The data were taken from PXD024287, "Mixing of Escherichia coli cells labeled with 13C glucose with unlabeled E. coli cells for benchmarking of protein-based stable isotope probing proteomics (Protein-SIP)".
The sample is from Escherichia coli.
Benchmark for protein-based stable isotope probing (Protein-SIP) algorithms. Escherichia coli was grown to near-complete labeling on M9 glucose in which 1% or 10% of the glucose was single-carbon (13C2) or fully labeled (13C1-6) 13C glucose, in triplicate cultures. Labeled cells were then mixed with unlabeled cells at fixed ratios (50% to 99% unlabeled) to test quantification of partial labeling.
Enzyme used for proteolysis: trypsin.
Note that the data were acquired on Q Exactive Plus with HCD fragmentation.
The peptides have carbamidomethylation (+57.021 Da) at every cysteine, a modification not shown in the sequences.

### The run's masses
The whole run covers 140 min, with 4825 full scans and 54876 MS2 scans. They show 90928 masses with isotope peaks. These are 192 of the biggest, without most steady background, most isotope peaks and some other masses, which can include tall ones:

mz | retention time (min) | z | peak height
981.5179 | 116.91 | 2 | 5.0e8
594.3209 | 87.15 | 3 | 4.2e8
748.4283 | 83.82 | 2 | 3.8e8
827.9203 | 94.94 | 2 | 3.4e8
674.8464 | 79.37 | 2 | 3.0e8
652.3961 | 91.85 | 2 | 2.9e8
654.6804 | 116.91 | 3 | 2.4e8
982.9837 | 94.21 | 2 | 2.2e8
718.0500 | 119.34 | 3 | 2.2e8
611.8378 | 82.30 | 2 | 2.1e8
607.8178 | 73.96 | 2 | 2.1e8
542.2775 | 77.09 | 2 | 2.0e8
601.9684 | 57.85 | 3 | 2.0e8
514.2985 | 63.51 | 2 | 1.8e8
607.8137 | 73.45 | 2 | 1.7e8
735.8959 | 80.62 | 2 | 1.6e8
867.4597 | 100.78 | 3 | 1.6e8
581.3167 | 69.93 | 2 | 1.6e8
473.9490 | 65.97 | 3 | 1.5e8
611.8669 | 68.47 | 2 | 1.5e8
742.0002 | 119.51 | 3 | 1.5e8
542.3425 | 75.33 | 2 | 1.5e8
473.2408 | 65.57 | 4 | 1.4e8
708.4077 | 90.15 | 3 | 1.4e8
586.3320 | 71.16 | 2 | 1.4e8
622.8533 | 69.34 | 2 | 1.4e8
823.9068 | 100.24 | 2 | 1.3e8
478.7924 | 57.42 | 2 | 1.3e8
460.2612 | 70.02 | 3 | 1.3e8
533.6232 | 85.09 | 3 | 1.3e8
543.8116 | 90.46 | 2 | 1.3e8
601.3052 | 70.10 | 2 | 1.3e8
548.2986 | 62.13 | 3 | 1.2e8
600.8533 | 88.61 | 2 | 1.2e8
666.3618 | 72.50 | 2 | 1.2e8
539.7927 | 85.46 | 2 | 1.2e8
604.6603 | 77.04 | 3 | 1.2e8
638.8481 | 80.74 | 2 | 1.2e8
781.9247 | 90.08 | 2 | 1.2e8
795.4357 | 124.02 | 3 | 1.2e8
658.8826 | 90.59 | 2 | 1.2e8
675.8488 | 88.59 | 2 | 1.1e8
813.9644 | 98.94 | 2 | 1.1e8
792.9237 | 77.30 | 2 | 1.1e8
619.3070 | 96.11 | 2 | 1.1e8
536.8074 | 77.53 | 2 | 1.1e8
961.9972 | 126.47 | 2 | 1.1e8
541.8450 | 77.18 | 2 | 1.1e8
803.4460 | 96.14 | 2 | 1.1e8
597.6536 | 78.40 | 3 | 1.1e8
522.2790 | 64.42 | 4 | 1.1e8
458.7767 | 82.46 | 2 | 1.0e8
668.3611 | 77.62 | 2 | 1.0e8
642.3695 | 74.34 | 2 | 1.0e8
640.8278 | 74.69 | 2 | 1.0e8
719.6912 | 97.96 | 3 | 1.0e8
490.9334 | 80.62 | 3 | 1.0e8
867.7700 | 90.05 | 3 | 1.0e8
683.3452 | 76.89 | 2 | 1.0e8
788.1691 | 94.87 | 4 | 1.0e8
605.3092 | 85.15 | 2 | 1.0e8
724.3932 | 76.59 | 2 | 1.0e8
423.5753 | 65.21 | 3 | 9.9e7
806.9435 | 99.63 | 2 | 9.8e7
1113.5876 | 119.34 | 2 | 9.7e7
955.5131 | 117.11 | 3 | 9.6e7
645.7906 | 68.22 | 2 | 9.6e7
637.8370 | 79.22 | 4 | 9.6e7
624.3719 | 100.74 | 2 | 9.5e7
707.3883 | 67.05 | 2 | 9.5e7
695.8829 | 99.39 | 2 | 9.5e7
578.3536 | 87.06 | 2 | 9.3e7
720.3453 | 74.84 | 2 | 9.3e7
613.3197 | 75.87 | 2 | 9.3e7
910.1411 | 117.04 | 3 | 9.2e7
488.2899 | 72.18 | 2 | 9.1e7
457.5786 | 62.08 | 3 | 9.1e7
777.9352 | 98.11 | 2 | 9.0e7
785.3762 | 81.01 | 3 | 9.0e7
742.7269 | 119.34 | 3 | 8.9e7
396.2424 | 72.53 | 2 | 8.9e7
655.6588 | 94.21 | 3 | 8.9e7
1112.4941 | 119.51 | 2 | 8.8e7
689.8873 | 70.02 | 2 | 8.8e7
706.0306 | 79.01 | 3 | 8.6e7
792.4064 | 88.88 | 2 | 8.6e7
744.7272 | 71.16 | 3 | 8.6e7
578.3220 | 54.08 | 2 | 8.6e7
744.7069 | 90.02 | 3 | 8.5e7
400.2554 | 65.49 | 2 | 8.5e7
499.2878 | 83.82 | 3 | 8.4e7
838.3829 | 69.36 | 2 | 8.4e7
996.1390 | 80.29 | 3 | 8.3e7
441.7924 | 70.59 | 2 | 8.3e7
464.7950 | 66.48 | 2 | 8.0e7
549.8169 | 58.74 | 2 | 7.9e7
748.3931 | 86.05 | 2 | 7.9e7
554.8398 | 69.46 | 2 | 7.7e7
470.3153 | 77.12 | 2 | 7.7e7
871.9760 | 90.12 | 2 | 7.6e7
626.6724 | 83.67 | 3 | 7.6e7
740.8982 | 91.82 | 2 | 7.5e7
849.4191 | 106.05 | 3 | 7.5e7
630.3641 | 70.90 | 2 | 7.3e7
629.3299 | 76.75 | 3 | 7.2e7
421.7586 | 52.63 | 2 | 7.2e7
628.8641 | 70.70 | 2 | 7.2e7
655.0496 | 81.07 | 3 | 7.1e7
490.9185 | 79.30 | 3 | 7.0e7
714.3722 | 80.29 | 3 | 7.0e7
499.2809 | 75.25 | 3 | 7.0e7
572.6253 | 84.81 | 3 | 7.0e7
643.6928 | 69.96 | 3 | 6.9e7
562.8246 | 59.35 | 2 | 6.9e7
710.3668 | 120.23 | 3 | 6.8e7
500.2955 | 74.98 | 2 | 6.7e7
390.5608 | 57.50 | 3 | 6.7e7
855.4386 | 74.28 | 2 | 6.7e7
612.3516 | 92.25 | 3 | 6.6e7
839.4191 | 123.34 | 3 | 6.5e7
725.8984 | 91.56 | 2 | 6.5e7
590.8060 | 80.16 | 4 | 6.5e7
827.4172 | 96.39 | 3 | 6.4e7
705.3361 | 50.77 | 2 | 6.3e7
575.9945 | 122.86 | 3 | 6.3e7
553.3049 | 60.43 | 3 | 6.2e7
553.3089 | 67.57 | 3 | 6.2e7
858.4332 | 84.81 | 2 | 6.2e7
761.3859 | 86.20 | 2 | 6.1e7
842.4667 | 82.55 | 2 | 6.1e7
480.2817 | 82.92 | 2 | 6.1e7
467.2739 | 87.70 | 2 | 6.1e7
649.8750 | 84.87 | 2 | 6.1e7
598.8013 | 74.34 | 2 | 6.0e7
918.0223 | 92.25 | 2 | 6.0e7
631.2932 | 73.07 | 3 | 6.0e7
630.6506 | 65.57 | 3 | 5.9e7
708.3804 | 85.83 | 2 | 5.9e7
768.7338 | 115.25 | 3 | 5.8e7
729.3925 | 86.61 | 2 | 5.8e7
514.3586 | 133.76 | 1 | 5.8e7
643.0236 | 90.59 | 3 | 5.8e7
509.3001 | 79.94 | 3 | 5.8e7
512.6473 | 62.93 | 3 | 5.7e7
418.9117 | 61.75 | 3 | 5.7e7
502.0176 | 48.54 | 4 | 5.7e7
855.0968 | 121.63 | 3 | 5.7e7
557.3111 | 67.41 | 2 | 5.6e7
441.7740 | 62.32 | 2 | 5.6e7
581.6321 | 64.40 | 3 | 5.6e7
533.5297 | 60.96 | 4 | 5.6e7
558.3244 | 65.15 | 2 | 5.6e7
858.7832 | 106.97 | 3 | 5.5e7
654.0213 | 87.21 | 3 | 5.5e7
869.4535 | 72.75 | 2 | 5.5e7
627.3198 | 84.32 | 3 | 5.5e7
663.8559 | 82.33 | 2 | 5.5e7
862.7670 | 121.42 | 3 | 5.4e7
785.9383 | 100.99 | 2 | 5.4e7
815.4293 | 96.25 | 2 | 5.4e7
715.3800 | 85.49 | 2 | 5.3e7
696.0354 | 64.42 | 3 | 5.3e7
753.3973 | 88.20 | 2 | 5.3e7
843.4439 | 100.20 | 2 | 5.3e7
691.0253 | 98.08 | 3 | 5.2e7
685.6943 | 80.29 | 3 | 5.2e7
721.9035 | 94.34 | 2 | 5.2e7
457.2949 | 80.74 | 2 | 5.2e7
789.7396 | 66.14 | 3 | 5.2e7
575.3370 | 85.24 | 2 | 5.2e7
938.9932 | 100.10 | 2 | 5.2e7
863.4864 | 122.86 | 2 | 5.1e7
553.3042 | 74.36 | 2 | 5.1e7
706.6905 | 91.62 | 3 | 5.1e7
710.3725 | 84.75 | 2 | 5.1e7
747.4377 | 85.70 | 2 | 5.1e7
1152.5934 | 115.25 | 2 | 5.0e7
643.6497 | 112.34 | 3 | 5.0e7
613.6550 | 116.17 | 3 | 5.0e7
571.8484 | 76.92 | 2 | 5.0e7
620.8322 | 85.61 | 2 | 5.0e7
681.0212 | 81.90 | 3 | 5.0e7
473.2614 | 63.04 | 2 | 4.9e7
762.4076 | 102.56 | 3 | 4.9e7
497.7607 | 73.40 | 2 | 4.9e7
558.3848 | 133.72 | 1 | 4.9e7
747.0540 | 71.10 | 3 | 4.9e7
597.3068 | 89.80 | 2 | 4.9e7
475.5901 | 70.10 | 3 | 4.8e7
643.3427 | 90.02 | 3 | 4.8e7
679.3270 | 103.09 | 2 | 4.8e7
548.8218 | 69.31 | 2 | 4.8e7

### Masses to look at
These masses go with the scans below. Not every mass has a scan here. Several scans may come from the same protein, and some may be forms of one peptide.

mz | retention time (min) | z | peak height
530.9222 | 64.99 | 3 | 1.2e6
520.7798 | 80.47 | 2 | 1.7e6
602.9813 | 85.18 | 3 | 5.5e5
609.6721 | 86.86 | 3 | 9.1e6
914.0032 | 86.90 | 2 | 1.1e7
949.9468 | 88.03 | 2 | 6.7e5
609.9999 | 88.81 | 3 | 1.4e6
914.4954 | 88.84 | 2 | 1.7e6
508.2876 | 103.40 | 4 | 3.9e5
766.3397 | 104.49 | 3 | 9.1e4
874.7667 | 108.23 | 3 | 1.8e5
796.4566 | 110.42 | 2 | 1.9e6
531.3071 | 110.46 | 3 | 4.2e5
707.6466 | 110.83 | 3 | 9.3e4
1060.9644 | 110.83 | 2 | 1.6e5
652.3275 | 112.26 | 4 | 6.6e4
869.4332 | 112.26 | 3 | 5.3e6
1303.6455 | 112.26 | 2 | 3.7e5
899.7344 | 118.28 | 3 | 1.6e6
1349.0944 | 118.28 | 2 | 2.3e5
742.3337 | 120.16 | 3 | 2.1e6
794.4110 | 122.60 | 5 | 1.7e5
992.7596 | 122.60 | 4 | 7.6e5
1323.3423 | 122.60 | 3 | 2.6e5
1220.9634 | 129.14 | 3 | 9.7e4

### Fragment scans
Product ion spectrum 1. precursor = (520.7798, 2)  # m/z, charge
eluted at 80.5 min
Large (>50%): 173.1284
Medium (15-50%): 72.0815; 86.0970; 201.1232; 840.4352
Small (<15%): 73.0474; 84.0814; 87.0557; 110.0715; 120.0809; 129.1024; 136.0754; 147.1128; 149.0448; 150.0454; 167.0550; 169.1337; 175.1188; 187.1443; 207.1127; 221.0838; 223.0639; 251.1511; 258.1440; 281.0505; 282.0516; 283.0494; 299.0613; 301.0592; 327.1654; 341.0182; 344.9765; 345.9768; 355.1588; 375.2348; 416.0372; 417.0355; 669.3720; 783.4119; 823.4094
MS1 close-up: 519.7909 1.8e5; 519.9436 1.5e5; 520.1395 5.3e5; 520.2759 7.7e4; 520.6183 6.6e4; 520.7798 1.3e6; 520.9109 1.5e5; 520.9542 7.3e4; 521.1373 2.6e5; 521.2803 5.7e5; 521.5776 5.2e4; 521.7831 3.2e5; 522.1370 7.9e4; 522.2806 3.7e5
Fragment annotation: 173.1284 (a2) | 86.0970 (imm L/I) | 840.4352 (y7) | 201.1232 (b2) | 72.0815 (imm V) | 669.3720 (y5) | 175.1188 (y1) | 120.0809 (imm F) | 375.2348 (y3) | 87.0557 (imm N) | 783.4119 (y6) | 823.4094 (y7-NH3) | 258.1440 (b3) | 355.1588 (b4-NH3)
Top candidate: SLGNFFTVR (confident)
From: Cysteine--tRNA ligase (cysS, Q8XCT9)

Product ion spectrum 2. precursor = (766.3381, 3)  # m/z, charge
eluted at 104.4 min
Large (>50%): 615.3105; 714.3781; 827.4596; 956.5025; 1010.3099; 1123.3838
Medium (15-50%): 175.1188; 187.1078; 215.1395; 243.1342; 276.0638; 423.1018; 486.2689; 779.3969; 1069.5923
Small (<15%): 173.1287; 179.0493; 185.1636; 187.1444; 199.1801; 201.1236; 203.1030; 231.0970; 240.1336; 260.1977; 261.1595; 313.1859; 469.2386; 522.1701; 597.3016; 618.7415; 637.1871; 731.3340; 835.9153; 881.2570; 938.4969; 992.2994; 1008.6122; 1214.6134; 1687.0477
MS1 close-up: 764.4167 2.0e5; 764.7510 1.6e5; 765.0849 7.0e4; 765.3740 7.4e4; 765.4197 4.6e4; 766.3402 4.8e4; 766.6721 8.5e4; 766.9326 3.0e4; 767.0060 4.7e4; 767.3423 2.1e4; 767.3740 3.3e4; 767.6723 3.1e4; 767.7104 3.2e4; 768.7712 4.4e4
Fragment annotation: -
Top candidate: none found

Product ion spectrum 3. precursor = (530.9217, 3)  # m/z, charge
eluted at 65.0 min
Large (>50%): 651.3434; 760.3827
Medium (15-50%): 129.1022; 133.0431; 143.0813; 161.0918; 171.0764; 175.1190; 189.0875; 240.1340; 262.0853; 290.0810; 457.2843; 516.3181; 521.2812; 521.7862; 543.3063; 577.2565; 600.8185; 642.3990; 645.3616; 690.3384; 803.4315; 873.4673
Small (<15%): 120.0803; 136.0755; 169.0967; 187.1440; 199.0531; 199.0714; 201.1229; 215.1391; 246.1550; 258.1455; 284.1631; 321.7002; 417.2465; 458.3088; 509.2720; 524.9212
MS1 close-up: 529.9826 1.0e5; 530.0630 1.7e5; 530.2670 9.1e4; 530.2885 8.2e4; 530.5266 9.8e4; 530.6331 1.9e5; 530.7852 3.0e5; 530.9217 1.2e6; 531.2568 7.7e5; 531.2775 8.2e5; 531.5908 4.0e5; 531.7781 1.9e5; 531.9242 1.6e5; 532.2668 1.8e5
Fragment annotation: 651.3434 (y12(2+)) | 600.8185 (y11(2+)) | 262.0853 (a2) | 175.1190 (y1) | 543.3063 (y10(2+)) | 457.2843 (y8(2+)) | 290.0810 (b2) | 133.0431 (a1) | 458.3088 (y4) | 524.9212 (parent-H2O(3+))
Top candidate: CETN[Deamidated]GDAIRDALVR (probable)
From: Malonyl CoA-acyl carrier protein transacylase (fabD, P0AAI9)

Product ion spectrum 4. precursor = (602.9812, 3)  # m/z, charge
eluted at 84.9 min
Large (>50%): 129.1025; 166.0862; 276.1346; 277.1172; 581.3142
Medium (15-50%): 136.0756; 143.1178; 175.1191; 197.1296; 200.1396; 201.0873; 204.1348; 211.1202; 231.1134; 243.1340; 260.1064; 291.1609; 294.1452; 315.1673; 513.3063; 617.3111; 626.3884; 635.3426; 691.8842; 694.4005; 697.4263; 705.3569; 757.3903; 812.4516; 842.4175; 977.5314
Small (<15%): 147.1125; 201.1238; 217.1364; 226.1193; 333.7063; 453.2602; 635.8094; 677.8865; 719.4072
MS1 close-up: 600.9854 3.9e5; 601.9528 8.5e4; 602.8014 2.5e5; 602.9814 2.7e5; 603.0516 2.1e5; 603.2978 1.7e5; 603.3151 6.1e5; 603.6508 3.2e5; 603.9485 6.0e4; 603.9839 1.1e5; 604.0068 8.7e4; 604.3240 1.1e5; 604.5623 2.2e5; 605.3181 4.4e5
Fragment annotation: 166.0862 (y1) | 276.1346 (y2-H2O) | 277.1172 (y2-NH3) | 691.8842 (b13(2+)) | 626.3884 (b6) | 635.3426 (b12(2+)) | 757.3903 (b14(2+)) | 315.1673 (int(ADK)) | 294.1452 (y2) | 812.4516 (b8) | 513.3063 (b5) | 697.4263 (b7)
Top candidate: KIEAALADKEAELMQF (confident)
From: Ribosome-recycling factor (frr, P0A807)

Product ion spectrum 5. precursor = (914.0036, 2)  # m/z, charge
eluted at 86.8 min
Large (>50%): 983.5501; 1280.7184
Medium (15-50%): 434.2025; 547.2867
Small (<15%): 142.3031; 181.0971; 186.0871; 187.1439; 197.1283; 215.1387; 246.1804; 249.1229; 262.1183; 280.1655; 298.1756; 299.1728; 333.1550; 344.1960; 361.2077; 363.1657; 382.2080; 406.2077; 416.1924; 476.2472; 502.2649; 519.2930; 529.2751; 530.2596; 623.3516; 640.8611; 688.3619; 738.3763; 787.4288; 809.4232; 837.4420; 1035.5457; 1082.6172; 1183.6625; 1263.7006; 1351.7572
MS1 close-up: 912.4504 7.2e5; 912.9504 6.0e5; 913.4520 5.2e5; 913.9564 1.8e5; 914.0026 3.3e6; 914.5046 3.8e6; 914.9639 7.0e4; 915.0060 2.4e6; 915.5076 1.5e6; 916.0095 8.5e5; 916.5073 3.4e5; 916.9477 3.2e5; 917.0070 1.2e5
Fragment annotation: 1280.7184 (y12) | 983.5501 (y9) | 434.2025 (int(TFNA)) | 547.2867 (b5) | 262.1183 (int(FN)) | 363.1657 (int(TFN)) | 1351.7572 (y13) | 688.3619 (y6) | 333.1550 (int(FNA)) | 530.2596 (b5-NH3) | 215.1387 (b2) | 280.1655 (int(PTV-H2O)) | 529.2751 (b5-H2O) | 344.1960 (b3-H2O) | 476.2472 (b4) | 787.4288 (y7) | 1082.6172 (y10) | 519.2930 (a5) | 246.1804 (y2) | 1183.6625 (y11) | 197.1283 (b2-H2O) | 623.3516 (int(PVVNNV)) | 249.1229 (int(TF)) | 1263.7006 (y12-NH3) | 298.1756 (int(PTV)) | 186.0871 (int(NA)) | 640.8611 (y12(2+)) | 361.2077 (y3) | 187.1439 (a2)
Top candidate: ITFNAPTVPVVNNVDVK (confident)
From: Malonyl CoA-acyl carrier protein transacylase (fabD, P0AAI9)

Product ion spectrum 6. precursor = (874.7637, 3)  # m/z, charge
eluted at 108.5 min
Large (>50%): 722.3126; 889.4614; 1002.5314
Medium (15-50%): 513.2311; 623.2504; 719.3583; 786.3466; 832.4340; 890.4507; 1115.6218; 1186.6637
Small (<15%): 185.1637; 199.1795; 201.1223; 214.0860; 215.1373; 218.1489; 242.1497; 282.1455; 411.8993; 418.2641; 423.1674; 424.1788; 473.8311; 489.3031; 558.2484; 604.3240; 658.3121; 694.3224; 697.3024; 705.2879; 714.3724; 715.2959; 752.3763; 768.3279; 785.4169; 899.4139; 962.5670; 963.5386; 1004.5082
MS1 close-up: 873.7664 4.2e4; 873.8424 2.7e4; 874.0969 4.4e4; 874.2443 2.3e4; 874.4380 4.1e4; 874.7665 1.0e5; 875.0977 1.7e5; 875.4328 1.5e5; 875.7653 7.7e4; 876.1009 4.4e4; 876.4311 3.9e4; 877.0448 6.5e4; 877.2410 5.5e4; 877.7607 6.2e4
Fragment annotation: 889.4614 (y9) | 722.3126 (b6) | 1002.5314 (y10) | 1115.6218 (y11) | 832.4340 (y8) | 1186.6637 (y12) | 719.3583 (y7) | 623.2504 (b5) | 513.2311 (int(PEGTGA)) | 423.1674 (b3) | 418.2641 (y4) | 705.2879 (b6-NH3) | 201.1223 (y2-NH3) | 694.3224 (a6) | 489.3031 (y5) | 658.3121 (b6-CH4SO) | 218.1489 (y2) | 604.3240 (y6)
Top candidate: FM[Oxidation]QEAVPEGTGAMAAIIGLDDASIAK (confident)
From: Malonyl CoA-acyl carrier protein transacylase (fabD, P0AAI9)

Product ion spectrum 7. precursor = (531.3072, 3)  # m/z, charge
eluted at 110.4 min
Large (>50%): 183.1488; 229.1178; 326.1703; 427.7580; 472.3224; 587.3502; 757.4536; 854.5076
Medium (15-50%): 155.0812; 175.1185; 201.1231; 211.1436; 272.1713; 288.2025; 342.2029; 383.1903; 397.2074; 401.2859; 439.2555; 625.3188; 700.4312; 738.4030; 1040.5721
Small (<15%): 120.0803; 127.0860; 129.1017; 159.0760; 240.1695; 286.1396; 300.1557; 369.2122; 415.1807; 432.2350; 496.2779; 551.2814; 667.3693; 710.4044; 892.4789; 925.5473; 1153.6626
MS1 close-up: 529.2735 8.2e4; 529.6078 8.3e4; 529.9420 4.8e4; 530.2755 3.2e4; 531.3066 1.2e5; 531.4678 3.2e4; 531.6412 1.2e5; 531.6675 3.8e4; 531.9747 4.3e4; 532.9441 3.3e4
Fragment annotation: 326.1703 (int(PID)) | 229.1178 (b2) | 587.3502 (y5) | 757.4536 (y7) | 427.7580 (y8(2+)) | 854.5076 (y8) | 472.3224 (y4) | 183.1488 (int(IP-CO)) | 397.2074 (int(PIDA)) | 201.1231 (a2) | 175.1185 (y1) | 155.0812 (int(PG)) | 1040.5721 (y10) | 211.1436 (int(IP)) | 700.4312 (y6) | 383.1903 (int(PGID)) | 439.2555 (b4) | 401.2859 (y3) | 738.4030 (b7) | 288.2025 (y2) | 342.2029 (b3) | 925.5473 (y9) | 127.0860 (int(PG-CO)) | 892.4789 (b9) | 300.1557 (int(IDA)) | 667.3693 (b6) | 286.1396 (int(GID)) | 710.4044 (a7) | 551.2814 (int(PIDAPG)) | 1153.6626 (y11)
Top candidate: VEIPIDAPGIDALLR (confident)
From: Uncharacterized N-acetyltransferase YhbS (yhbS, P63419)

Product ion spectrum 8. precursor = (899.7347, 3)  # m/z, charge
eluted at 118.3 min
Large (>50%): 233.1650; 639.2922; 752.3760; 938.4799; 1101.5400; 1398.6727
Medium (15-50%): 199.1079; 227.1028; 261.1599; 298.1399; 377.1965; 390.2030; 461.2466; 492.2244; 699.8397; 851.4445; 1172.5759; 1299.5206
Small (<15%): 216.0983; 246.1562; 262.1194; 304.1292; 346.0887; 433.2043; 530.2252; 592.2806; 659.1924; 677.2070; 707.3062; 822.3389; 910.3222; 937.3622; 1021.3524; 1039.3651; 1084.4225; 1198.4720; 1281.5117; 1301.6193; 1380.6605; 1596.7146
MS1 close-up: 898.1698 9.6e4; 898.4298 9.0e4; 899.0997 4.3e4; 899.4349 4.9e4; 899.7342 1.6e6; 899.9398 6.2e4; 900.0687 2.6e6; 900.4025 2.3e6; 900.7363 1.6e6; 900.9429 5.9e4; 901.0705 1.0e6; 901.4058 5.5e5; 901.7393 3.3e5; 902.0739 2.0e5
Fragment annotation: 752.3760 (y6) | 639.2922 (y5) | 233.1650 (a2) | 938.4799 (y8) | 1398.6727 (y12) | 1101.5400 (y9) | 227.1028 (int(PE)) | 298.1399 (int(PEA)) | 851.4445 (y7) | 261.1599 (b2) | 377.1965 (y3) | 1172.5759 (y10) | 492.2244 (y4) | 1299.5206 (b11) | 699.8397 (y12(2+)) | 390.2030 (b3) | 199.1079 (int(TP)) | 1301.6193 (y11) | 937.3622 (b8) | 1281.5117 (b11-H2O) | 592.2806 (b5) | 1084.4225 (b9) | 1198.4720 (b10) | 246.1562 (y2) | 346.0887 (int(DDD)) | 707.3062 (b6) | 1380.6605 (y12-H2O) | 822.3389 (b7) | 262.1194 (int(FN)) | 216.0983 (int(NT))
Top candidate: FIEAMDDDFNTPEAYSVLFDMAR (confident)
From: Cysteine--tRNA ligase (cysS, Q8XCT9)

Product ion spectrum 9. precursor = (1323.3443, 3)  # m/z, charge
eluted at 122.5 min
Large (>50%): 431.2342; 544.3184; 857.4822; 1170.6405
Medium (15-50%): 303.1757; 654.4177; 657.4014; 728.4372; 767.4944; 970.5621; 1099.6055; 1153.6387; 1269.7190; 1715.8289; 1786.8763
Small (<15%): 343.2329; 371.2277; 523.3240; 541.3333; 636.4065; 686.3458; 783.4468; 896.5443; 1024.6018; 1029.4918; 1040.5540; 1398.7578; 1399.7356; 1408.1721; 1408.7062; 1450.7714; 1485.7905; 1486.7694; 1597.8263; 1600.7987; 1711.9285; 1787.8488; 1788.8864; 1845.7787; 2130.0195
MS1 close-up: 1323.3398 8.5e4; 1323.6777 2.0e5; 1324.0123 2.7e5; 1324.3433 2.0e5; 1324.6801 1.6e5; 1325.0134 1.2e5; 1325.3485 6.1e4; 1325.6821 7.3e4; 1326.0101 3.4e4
Fragment annotation: 431.2342 (y3) | 544.3184 (y4) | 857.4822 (y7) | 1170.6405 (y10) | 1153.6387 (b11) | 728.4372 (y6) | 970.5621 (y8) | 657.4014 (y5) | 1099.6055 (y9) | 1269.7190 (y11) | 654.4177 (b7) | 303.1757 (y2) | 1715.8289 (y15) | 1786.8763 (y16) | 767.4944 (b8) | 541.3333 (b6) | 636.4065 (b7-H2O) | 1450.7714 (b14) | 523.3240 (b6-H2O) | 1024.6018 (b10) | 371.2277 (b4) | 1485.7905 (y13) | 1600.7987 (y14) | 896.5443 (b9) | 1398.7578 (y12) | 2130.0195 (y20) | 1408.1721 (y26(2+)) | 1597.8263 (b15) | 686.3458 (int(PEAFLQ)) | 343.2329 (a4)
Top candidate: LSAVLGLLEQEPEAFLQSGAQADDSEVAEIEALIQQR (confident)
From: Cysteine--tRNA ligase (cysS, Q8XCT9)

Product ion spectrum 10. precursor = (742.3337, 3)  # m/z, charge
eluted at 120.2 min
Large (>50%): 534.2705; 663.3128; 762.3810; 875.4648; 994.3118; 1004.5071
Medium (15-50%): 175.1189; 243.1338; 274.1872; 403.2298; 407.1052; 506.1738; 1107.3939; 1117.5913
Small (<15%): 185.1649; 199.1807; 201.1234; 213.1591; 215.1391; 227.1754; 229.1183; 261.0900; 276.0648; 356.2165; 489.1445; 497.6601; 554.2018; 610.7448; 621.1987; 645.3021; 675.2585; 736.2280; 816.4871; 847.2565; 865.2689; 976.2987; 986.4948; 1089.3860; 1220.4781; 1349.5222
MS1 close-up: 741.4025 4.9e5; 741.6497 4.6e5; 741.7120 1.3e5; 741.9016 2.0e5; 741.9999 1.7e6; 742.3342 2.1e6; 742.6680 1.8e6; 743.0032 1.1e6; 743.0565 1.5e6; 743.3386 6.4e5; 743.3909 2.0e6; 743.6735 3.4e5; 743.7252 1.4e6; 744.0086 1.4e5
Fragment annotation: -
Top candidate: no confident match

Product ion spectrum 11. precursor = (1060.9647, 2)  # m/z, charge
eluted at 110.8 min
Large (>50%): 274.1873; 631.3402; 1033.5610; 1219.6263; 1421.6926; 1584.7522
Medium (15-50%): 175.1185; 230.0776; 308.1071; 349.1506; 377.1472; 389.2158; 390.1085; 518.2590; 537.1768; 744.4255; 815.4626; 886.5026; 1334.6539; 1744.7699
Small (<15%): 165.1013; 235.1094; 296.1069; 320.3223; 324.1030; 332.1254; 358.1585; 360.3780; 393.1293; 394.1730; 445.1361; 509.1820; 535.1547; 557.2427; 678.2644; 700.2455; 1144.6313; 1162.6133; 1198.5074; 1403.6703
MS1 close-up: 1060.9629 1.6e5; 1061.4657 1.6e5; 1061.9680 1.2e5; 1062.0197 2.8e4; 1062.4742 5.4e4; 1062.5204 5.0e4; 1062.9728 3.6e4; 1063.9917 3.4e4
Fragment annotation: 274.1873 (y2) | 1421.6926 (y13) | 631.3402 (y5) | 1584.7522 (y14) | 1219.6263 (y11) | 1033.5610 (y9) | 744.4255 (y6) | 1334.6539 (y12) | 815.4626 (y7) | 886.5026 (y8) | 349.1506 (a4) | 518.2590 (y4) | 537.1768 (b5) | 389.2158 (y3) | 230.0776 (b3) | 175.1185 (y1) | 1744.7699 (y15) | 308.1071 (int(FC)) | 377.1472 (b4) | 1162.6133 (y10) | 700.2455 (b6) | 324.1030 (int(CY)) | 296.1069 (int(CY-CO)) | 1403.6703 (y13-H2O) | 509.1820 (a5) | 358.1585 (int(LED))
Top candidate: GGDFCYSDGEFAAILEDVR (confident)
From: PF03932 family protein CutC (cutC, Q8XCH4)

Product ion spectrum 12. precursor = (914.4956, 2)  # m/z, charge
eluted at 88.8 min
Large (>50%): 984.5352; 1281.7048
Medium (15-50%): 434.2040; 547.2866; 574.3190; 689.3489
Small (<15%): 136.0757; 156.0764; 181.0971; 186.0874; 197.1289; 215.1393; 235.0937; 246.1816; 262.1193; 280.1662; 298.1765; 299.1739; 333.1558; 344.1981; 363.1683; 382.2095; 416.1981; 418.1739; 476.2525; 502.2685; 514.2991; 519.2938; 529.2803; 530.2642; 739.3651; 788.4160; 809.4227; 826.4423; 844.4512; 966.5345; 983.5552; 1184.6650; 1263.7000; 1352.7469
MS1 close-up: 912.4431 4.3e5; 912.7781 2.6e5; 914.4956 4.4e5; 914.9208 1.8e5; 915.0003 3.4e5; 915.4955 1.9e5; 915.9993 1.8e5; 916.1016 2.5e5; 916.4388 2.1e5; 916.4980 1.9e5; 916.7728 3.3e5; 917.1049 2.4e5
Against scan 5, the neutral mass is about 0.98 Da heavier. Recurring here: scan 5's b2, b4, b5 and y2. Shifted by that mass: scan 5's y6 to 689.3489, y7 to 788.4160, y9 to 984.5352, y11 to 1184.6650, y12 to 1281.7048.
Fragment annotation: 984.5352 (y9) | 1281.7048 (y12) | 434.2040 (int(TFNA)) | 689.3489 (y6) | 547.2866 (b5) | 574.3190 (y5) | 788.4160 (y7) | 262.1193 (int(FN)) | 333.1558 (int(FNA)) | 280.1662 (int(PTV-H2O)) | 1352.7469 (y13) | 529.2803 (b5-H2O) | 530.2642 (b5-NH3) | 363.1683 (int(TFN)) | 519.2938 (a5) | 476.2525 (b4) | 344.1981 (b3-H2O) | 966.5345 (y9-H2O) | 1263.7000 (y12-H2O) | 197.1289 (b2-H2O) | 826.4423 (b8-H2O) | 246.1816 (y2) | 186.0874 (int(NA)) | 298.1765 (int(PTV)) | 1184.6650 (y11) | 844.4512 (b8) | 215.1393 (b2)
Top candidate: ITFNAPTVPVVN[Deamidated]NVDVK (probable)
From: Malonyl CoA-acyl carrier protein transacylase (fabD, P0AAI9)

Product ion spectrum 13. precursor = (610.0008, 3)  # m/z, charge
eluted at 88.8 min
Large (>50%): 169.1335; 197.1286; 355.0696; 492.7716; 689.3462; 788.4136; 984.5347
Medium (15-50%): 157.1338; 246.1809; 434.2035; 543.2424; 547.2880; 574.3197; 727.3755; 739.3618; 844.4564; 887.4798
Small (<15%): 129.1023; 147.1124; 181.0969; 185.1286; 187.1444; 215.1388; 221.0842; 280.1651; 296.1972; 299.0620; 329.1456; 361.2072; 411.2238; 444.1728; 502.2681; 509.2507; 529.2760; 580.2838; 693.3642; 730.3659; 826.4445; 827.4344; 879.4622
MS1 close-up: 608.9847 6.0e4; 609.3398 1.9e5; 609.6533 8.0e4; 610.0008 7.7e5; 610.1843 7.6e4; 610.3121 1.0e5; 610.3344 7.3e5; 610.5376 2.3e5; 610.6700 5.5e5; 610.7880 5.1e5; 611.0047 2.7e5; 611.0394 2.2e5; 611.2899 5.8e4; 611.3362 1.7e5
Same neutral mass as scan 12, at another charge and at about the same time. Recurring here: that scan's b2, b5, b8, y2, y5, y6, y7 and y9.
Fragment annotation: 788.4136 (y7) | 689.3462 (y6) | 984.5347 (y9) | 197.1286 (b2-H2O) | 492.7716 (y9(2+)) | 246.1809 (y2) | 547.2880 (b5) | 574.3197 (y5) | 434.2035 (int(TFNA)) | 887.4798 (y8) | 844.4564 (b8) | 727.3755 (b7-H2O) | 129.1023 (y1-H2O) | 147.1124 (y1) | 826.4445 (b8-H2O) | 296.1972 (int(VPV)) | 187.1444 (a2) | 215.1388 (b2) | 444.1728 (int(N[Deamidated]NVD)) | 529.2760 (b5-H2O) | 361.2072 (y3) | 329.1456 (int(VN[Deamidated]N)) | 827.4344 (b8-NH3) | 411.2238 (int(PVVN[Deamidated]))
Top candidate: ITFNAPTVPVVN[Deamidated]NVDVK (probable)
From: Malonyl CoA-acyl carrier protein transacylase (fabD, P0AAI9)

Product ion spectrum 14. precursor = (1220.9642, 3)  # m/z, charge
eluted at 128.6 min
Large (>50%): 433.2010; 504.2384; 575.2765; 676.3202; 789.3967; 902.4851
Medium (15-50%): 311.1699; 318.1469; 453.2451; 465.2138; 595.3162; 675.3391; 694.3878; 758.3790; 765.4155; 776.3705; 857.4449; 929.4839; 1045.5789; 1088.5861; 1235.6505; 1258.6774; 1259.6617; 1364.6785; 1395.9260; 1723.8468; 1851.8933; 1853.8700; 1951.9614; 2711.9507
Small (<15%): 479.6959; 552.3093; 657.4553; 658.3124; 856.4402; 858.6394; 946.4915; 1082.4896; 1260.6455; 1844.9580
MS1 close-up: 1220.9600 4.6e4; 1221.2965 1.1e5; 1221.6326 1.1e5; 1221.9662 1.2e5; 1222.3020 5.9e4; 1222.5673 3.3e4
Fragment annotation: -
Top candidate: unassigned

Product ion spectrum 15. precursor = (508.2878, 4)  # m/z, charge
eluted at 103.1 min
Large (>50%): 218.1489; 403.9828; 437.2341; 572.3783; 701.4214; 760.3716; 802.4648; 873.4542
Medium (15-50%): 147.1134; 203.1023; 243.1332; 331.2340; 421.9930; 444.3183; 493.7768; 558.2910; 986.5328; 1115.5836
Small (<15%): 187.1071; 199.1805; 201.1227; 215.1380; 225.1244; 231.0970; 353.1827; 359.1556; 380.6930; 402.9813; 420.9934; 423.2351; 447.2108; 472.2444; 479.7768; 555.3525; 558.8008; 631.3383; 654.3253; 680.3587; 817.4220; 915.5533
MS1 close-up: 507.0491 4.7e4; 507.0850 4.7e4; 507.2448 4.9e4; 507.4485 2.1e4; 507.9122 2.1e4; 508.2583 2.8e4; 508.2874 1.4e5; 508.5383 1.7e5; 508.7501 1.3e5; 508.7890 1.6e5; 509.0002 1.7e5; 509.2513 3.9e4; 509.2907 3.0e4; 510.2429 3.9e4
Fragment annotation: 873.4542 (b8) | 218.1489 (y2) | 760.3716 (b7) | 701.4214 (y6) | 437.2341 (b8(2+)) | 802.4648 (y7) | 572.3783 (y5) | 558.2910 (b10(2+)) | 243.1332 (int(EI)) | 147.1134 (y1) | 331.2340 (y3) | 444.3183 (y4) | 1115.5836 (b10) | 986.5328 (b9) | 493.7768 (b9(2+)) | 203.1023 (int(TE-CO)) | 555.3525 (y5-NH3) | 231.0970 (int(TE)) | 447.2108 (b4) | 215.1380 (int(LT)) | 472.2444 (int(LTEQ)) | 380.6930 (b7(2+)) | 631.3383 (b6) | 225.1244 (int(EI-H2O)) | 915.5533 (y8) | 201.1227 (y2-NH3) | 359.1556 (int(TEQ))
Top candidate: ATHHIAEIIELTEQLIAK (confident)
From: Cysteine--tRNA ligase (cysS, Q8XCT9)

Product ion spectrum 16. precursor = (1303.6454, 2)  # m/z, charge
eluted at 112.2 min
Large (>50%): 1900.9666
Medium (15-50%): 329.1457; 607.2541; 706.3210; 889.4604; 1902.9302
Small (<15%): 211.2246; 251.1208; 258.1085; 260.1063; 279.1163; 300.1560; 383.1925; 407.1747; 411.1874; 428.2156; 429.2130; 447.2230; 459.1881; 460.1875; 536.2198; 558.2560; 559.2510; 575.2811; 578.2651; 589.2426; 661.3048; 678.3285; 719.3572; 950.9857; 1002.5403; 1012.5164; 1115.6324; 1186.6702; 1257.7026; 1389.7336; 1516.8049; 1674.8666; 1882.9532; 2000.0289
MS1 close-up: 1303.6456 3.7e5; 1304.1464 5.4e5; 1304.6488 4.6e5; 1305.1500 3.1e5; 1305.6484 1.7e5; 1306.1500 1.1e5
Compared with scan 6, this peptide measures about 15.99 Da lighter. The peaks in common include scan 6's y7, y9, y10, y11 and y12. Shifted by that mass: that scan's b3 to 407.1747, b5 to 607.2541, b6 to 706.3210.
Fragment annotation: 1900.9666 (y20) | 607.2541 (b5) | 706.3210 (b6) | 889.4604 (y9) | 329.1457 (int(QEA)) | 407.1747 (b3) | 1002.5403 (y10) | 950.9857 (y20(2+)) | 1115.6324 (y11) | 1516.8049 (y16) | 258.1085 (int(QE)) | 1257.7026 (y13) | 1186.6702 (y12) | 1674.8666 (y18) | 536.2198 (b4) | 260.1063 (int(MQ)) | 279.1163 (b2) | 460.1875 (int(MQEA)) | 1882.9532 (y20-H2O) | 2000.0289 (y21) | 251.1208 (a2) | 428.2156 (int(QEAV)) | 383.1925 (int(VPEG)) | 678.3285 (a6) | 300.1560 (int(EAV)) | 589.2426 (b5-H2O) | 719.3572 (y7)
Top candidate: FMQEAVPEGTGAMAAIIGLDDASIAK (confident)
From: Malonyl CoA-acyl carrier protein transacylase (fabD, P0AAI9)

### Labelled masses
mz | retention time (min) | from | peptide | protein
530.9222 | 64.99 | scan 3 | CETN[Deamidated]GDAIRDALVR | fabD
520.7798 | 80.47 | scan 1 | SLGNFFTVR | cysS
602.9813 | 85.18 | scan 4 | KIEAALADKEAELMQF | frr
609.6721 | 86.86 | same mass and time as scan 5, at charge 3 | ITFNAPTVPVVNNVDVK | fabD
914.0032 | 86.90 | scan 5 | ITFNAPTVPVVNNVDVK | fabD
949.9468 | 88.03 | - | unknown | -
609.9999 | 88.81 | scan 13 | ITFNAPTVPVVN[Deamidated]NVDVK | fabD
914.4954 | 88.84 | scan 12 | ITFNAPTVPVVN[Deamidated]NVDVK | fabD
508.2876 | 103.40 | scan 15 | ATHHIAEIIELTEQLIAK | cysS
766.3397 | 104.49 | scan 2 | unknown | -
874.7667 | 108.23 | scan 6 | FM[Oxidation]QEAVPEGTGAMAAIIGLDDASIAK | fabD
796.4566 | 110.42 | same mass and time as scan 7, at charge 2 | VEIPIDAPGIDALLR | yhbS
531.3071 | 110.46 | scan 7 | VEIPIDAPGIDALLR | yhbS
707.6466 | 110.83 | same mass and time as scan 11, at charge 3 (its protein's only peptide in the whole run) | GGDFCYSDGEFAAILEDVR | cutC (rests on one peptide)
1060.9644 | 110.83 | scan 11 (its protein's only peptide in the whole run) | GGDFCYSDGEFAAILEDVR | cutC (rests on one peptide)
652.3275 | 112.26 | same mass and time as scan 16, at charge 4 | FMQEAVPEGTGAMAAIIGLDDASIAK | fabD
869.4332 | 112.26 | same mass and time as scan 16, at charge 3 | FMQEAVPEGTGAMAAIIGLDDASIAK | fabD
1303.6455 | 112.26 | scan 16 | FMQEAVPEGTGAMAAIIGLDDASIAK | fabD
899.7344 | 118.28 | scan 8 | FIEAMDDDFNTPEAYSVLFDMAR | cysS
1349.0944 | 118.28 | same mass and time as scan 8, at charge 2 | FIEAMDDDFNTPEAYSVLFDMAR | cysS
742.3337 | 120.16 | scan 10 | unknown | -
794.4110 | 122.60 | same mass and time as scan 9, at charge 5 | LSAVLGLLEQEPEAFLQSGAQADDSEVAEIEALIQQR | cysS
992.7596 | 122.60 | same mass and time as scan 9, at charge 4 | LSAVLGLLEQEPEAFLQSGAQADDSEVAEIEALIQQR | cysS
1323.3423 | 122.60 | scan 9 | LSAVLGLLEQEPEAFLQSGAQADDSEVAEIEALIQQR | cysS
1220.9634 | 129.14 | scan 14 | unknown | -

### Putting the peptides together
- Scans 1, 8, 9 and 15: 4 peptides of Cysteine--tRNA ligase (cysS, Q8XCT9). These scans cover residues 114-131, 270-278, 342-364 and 387-423 of its 461 residues.
- Scans 3, 5, 6, 12, 13 and 16: 3 peptides of Malonyl CoA-acyl carrier protein transacylase (fabD, P0AAI9). These scans cover residues 120-145 and 219-249 of its 309 residues.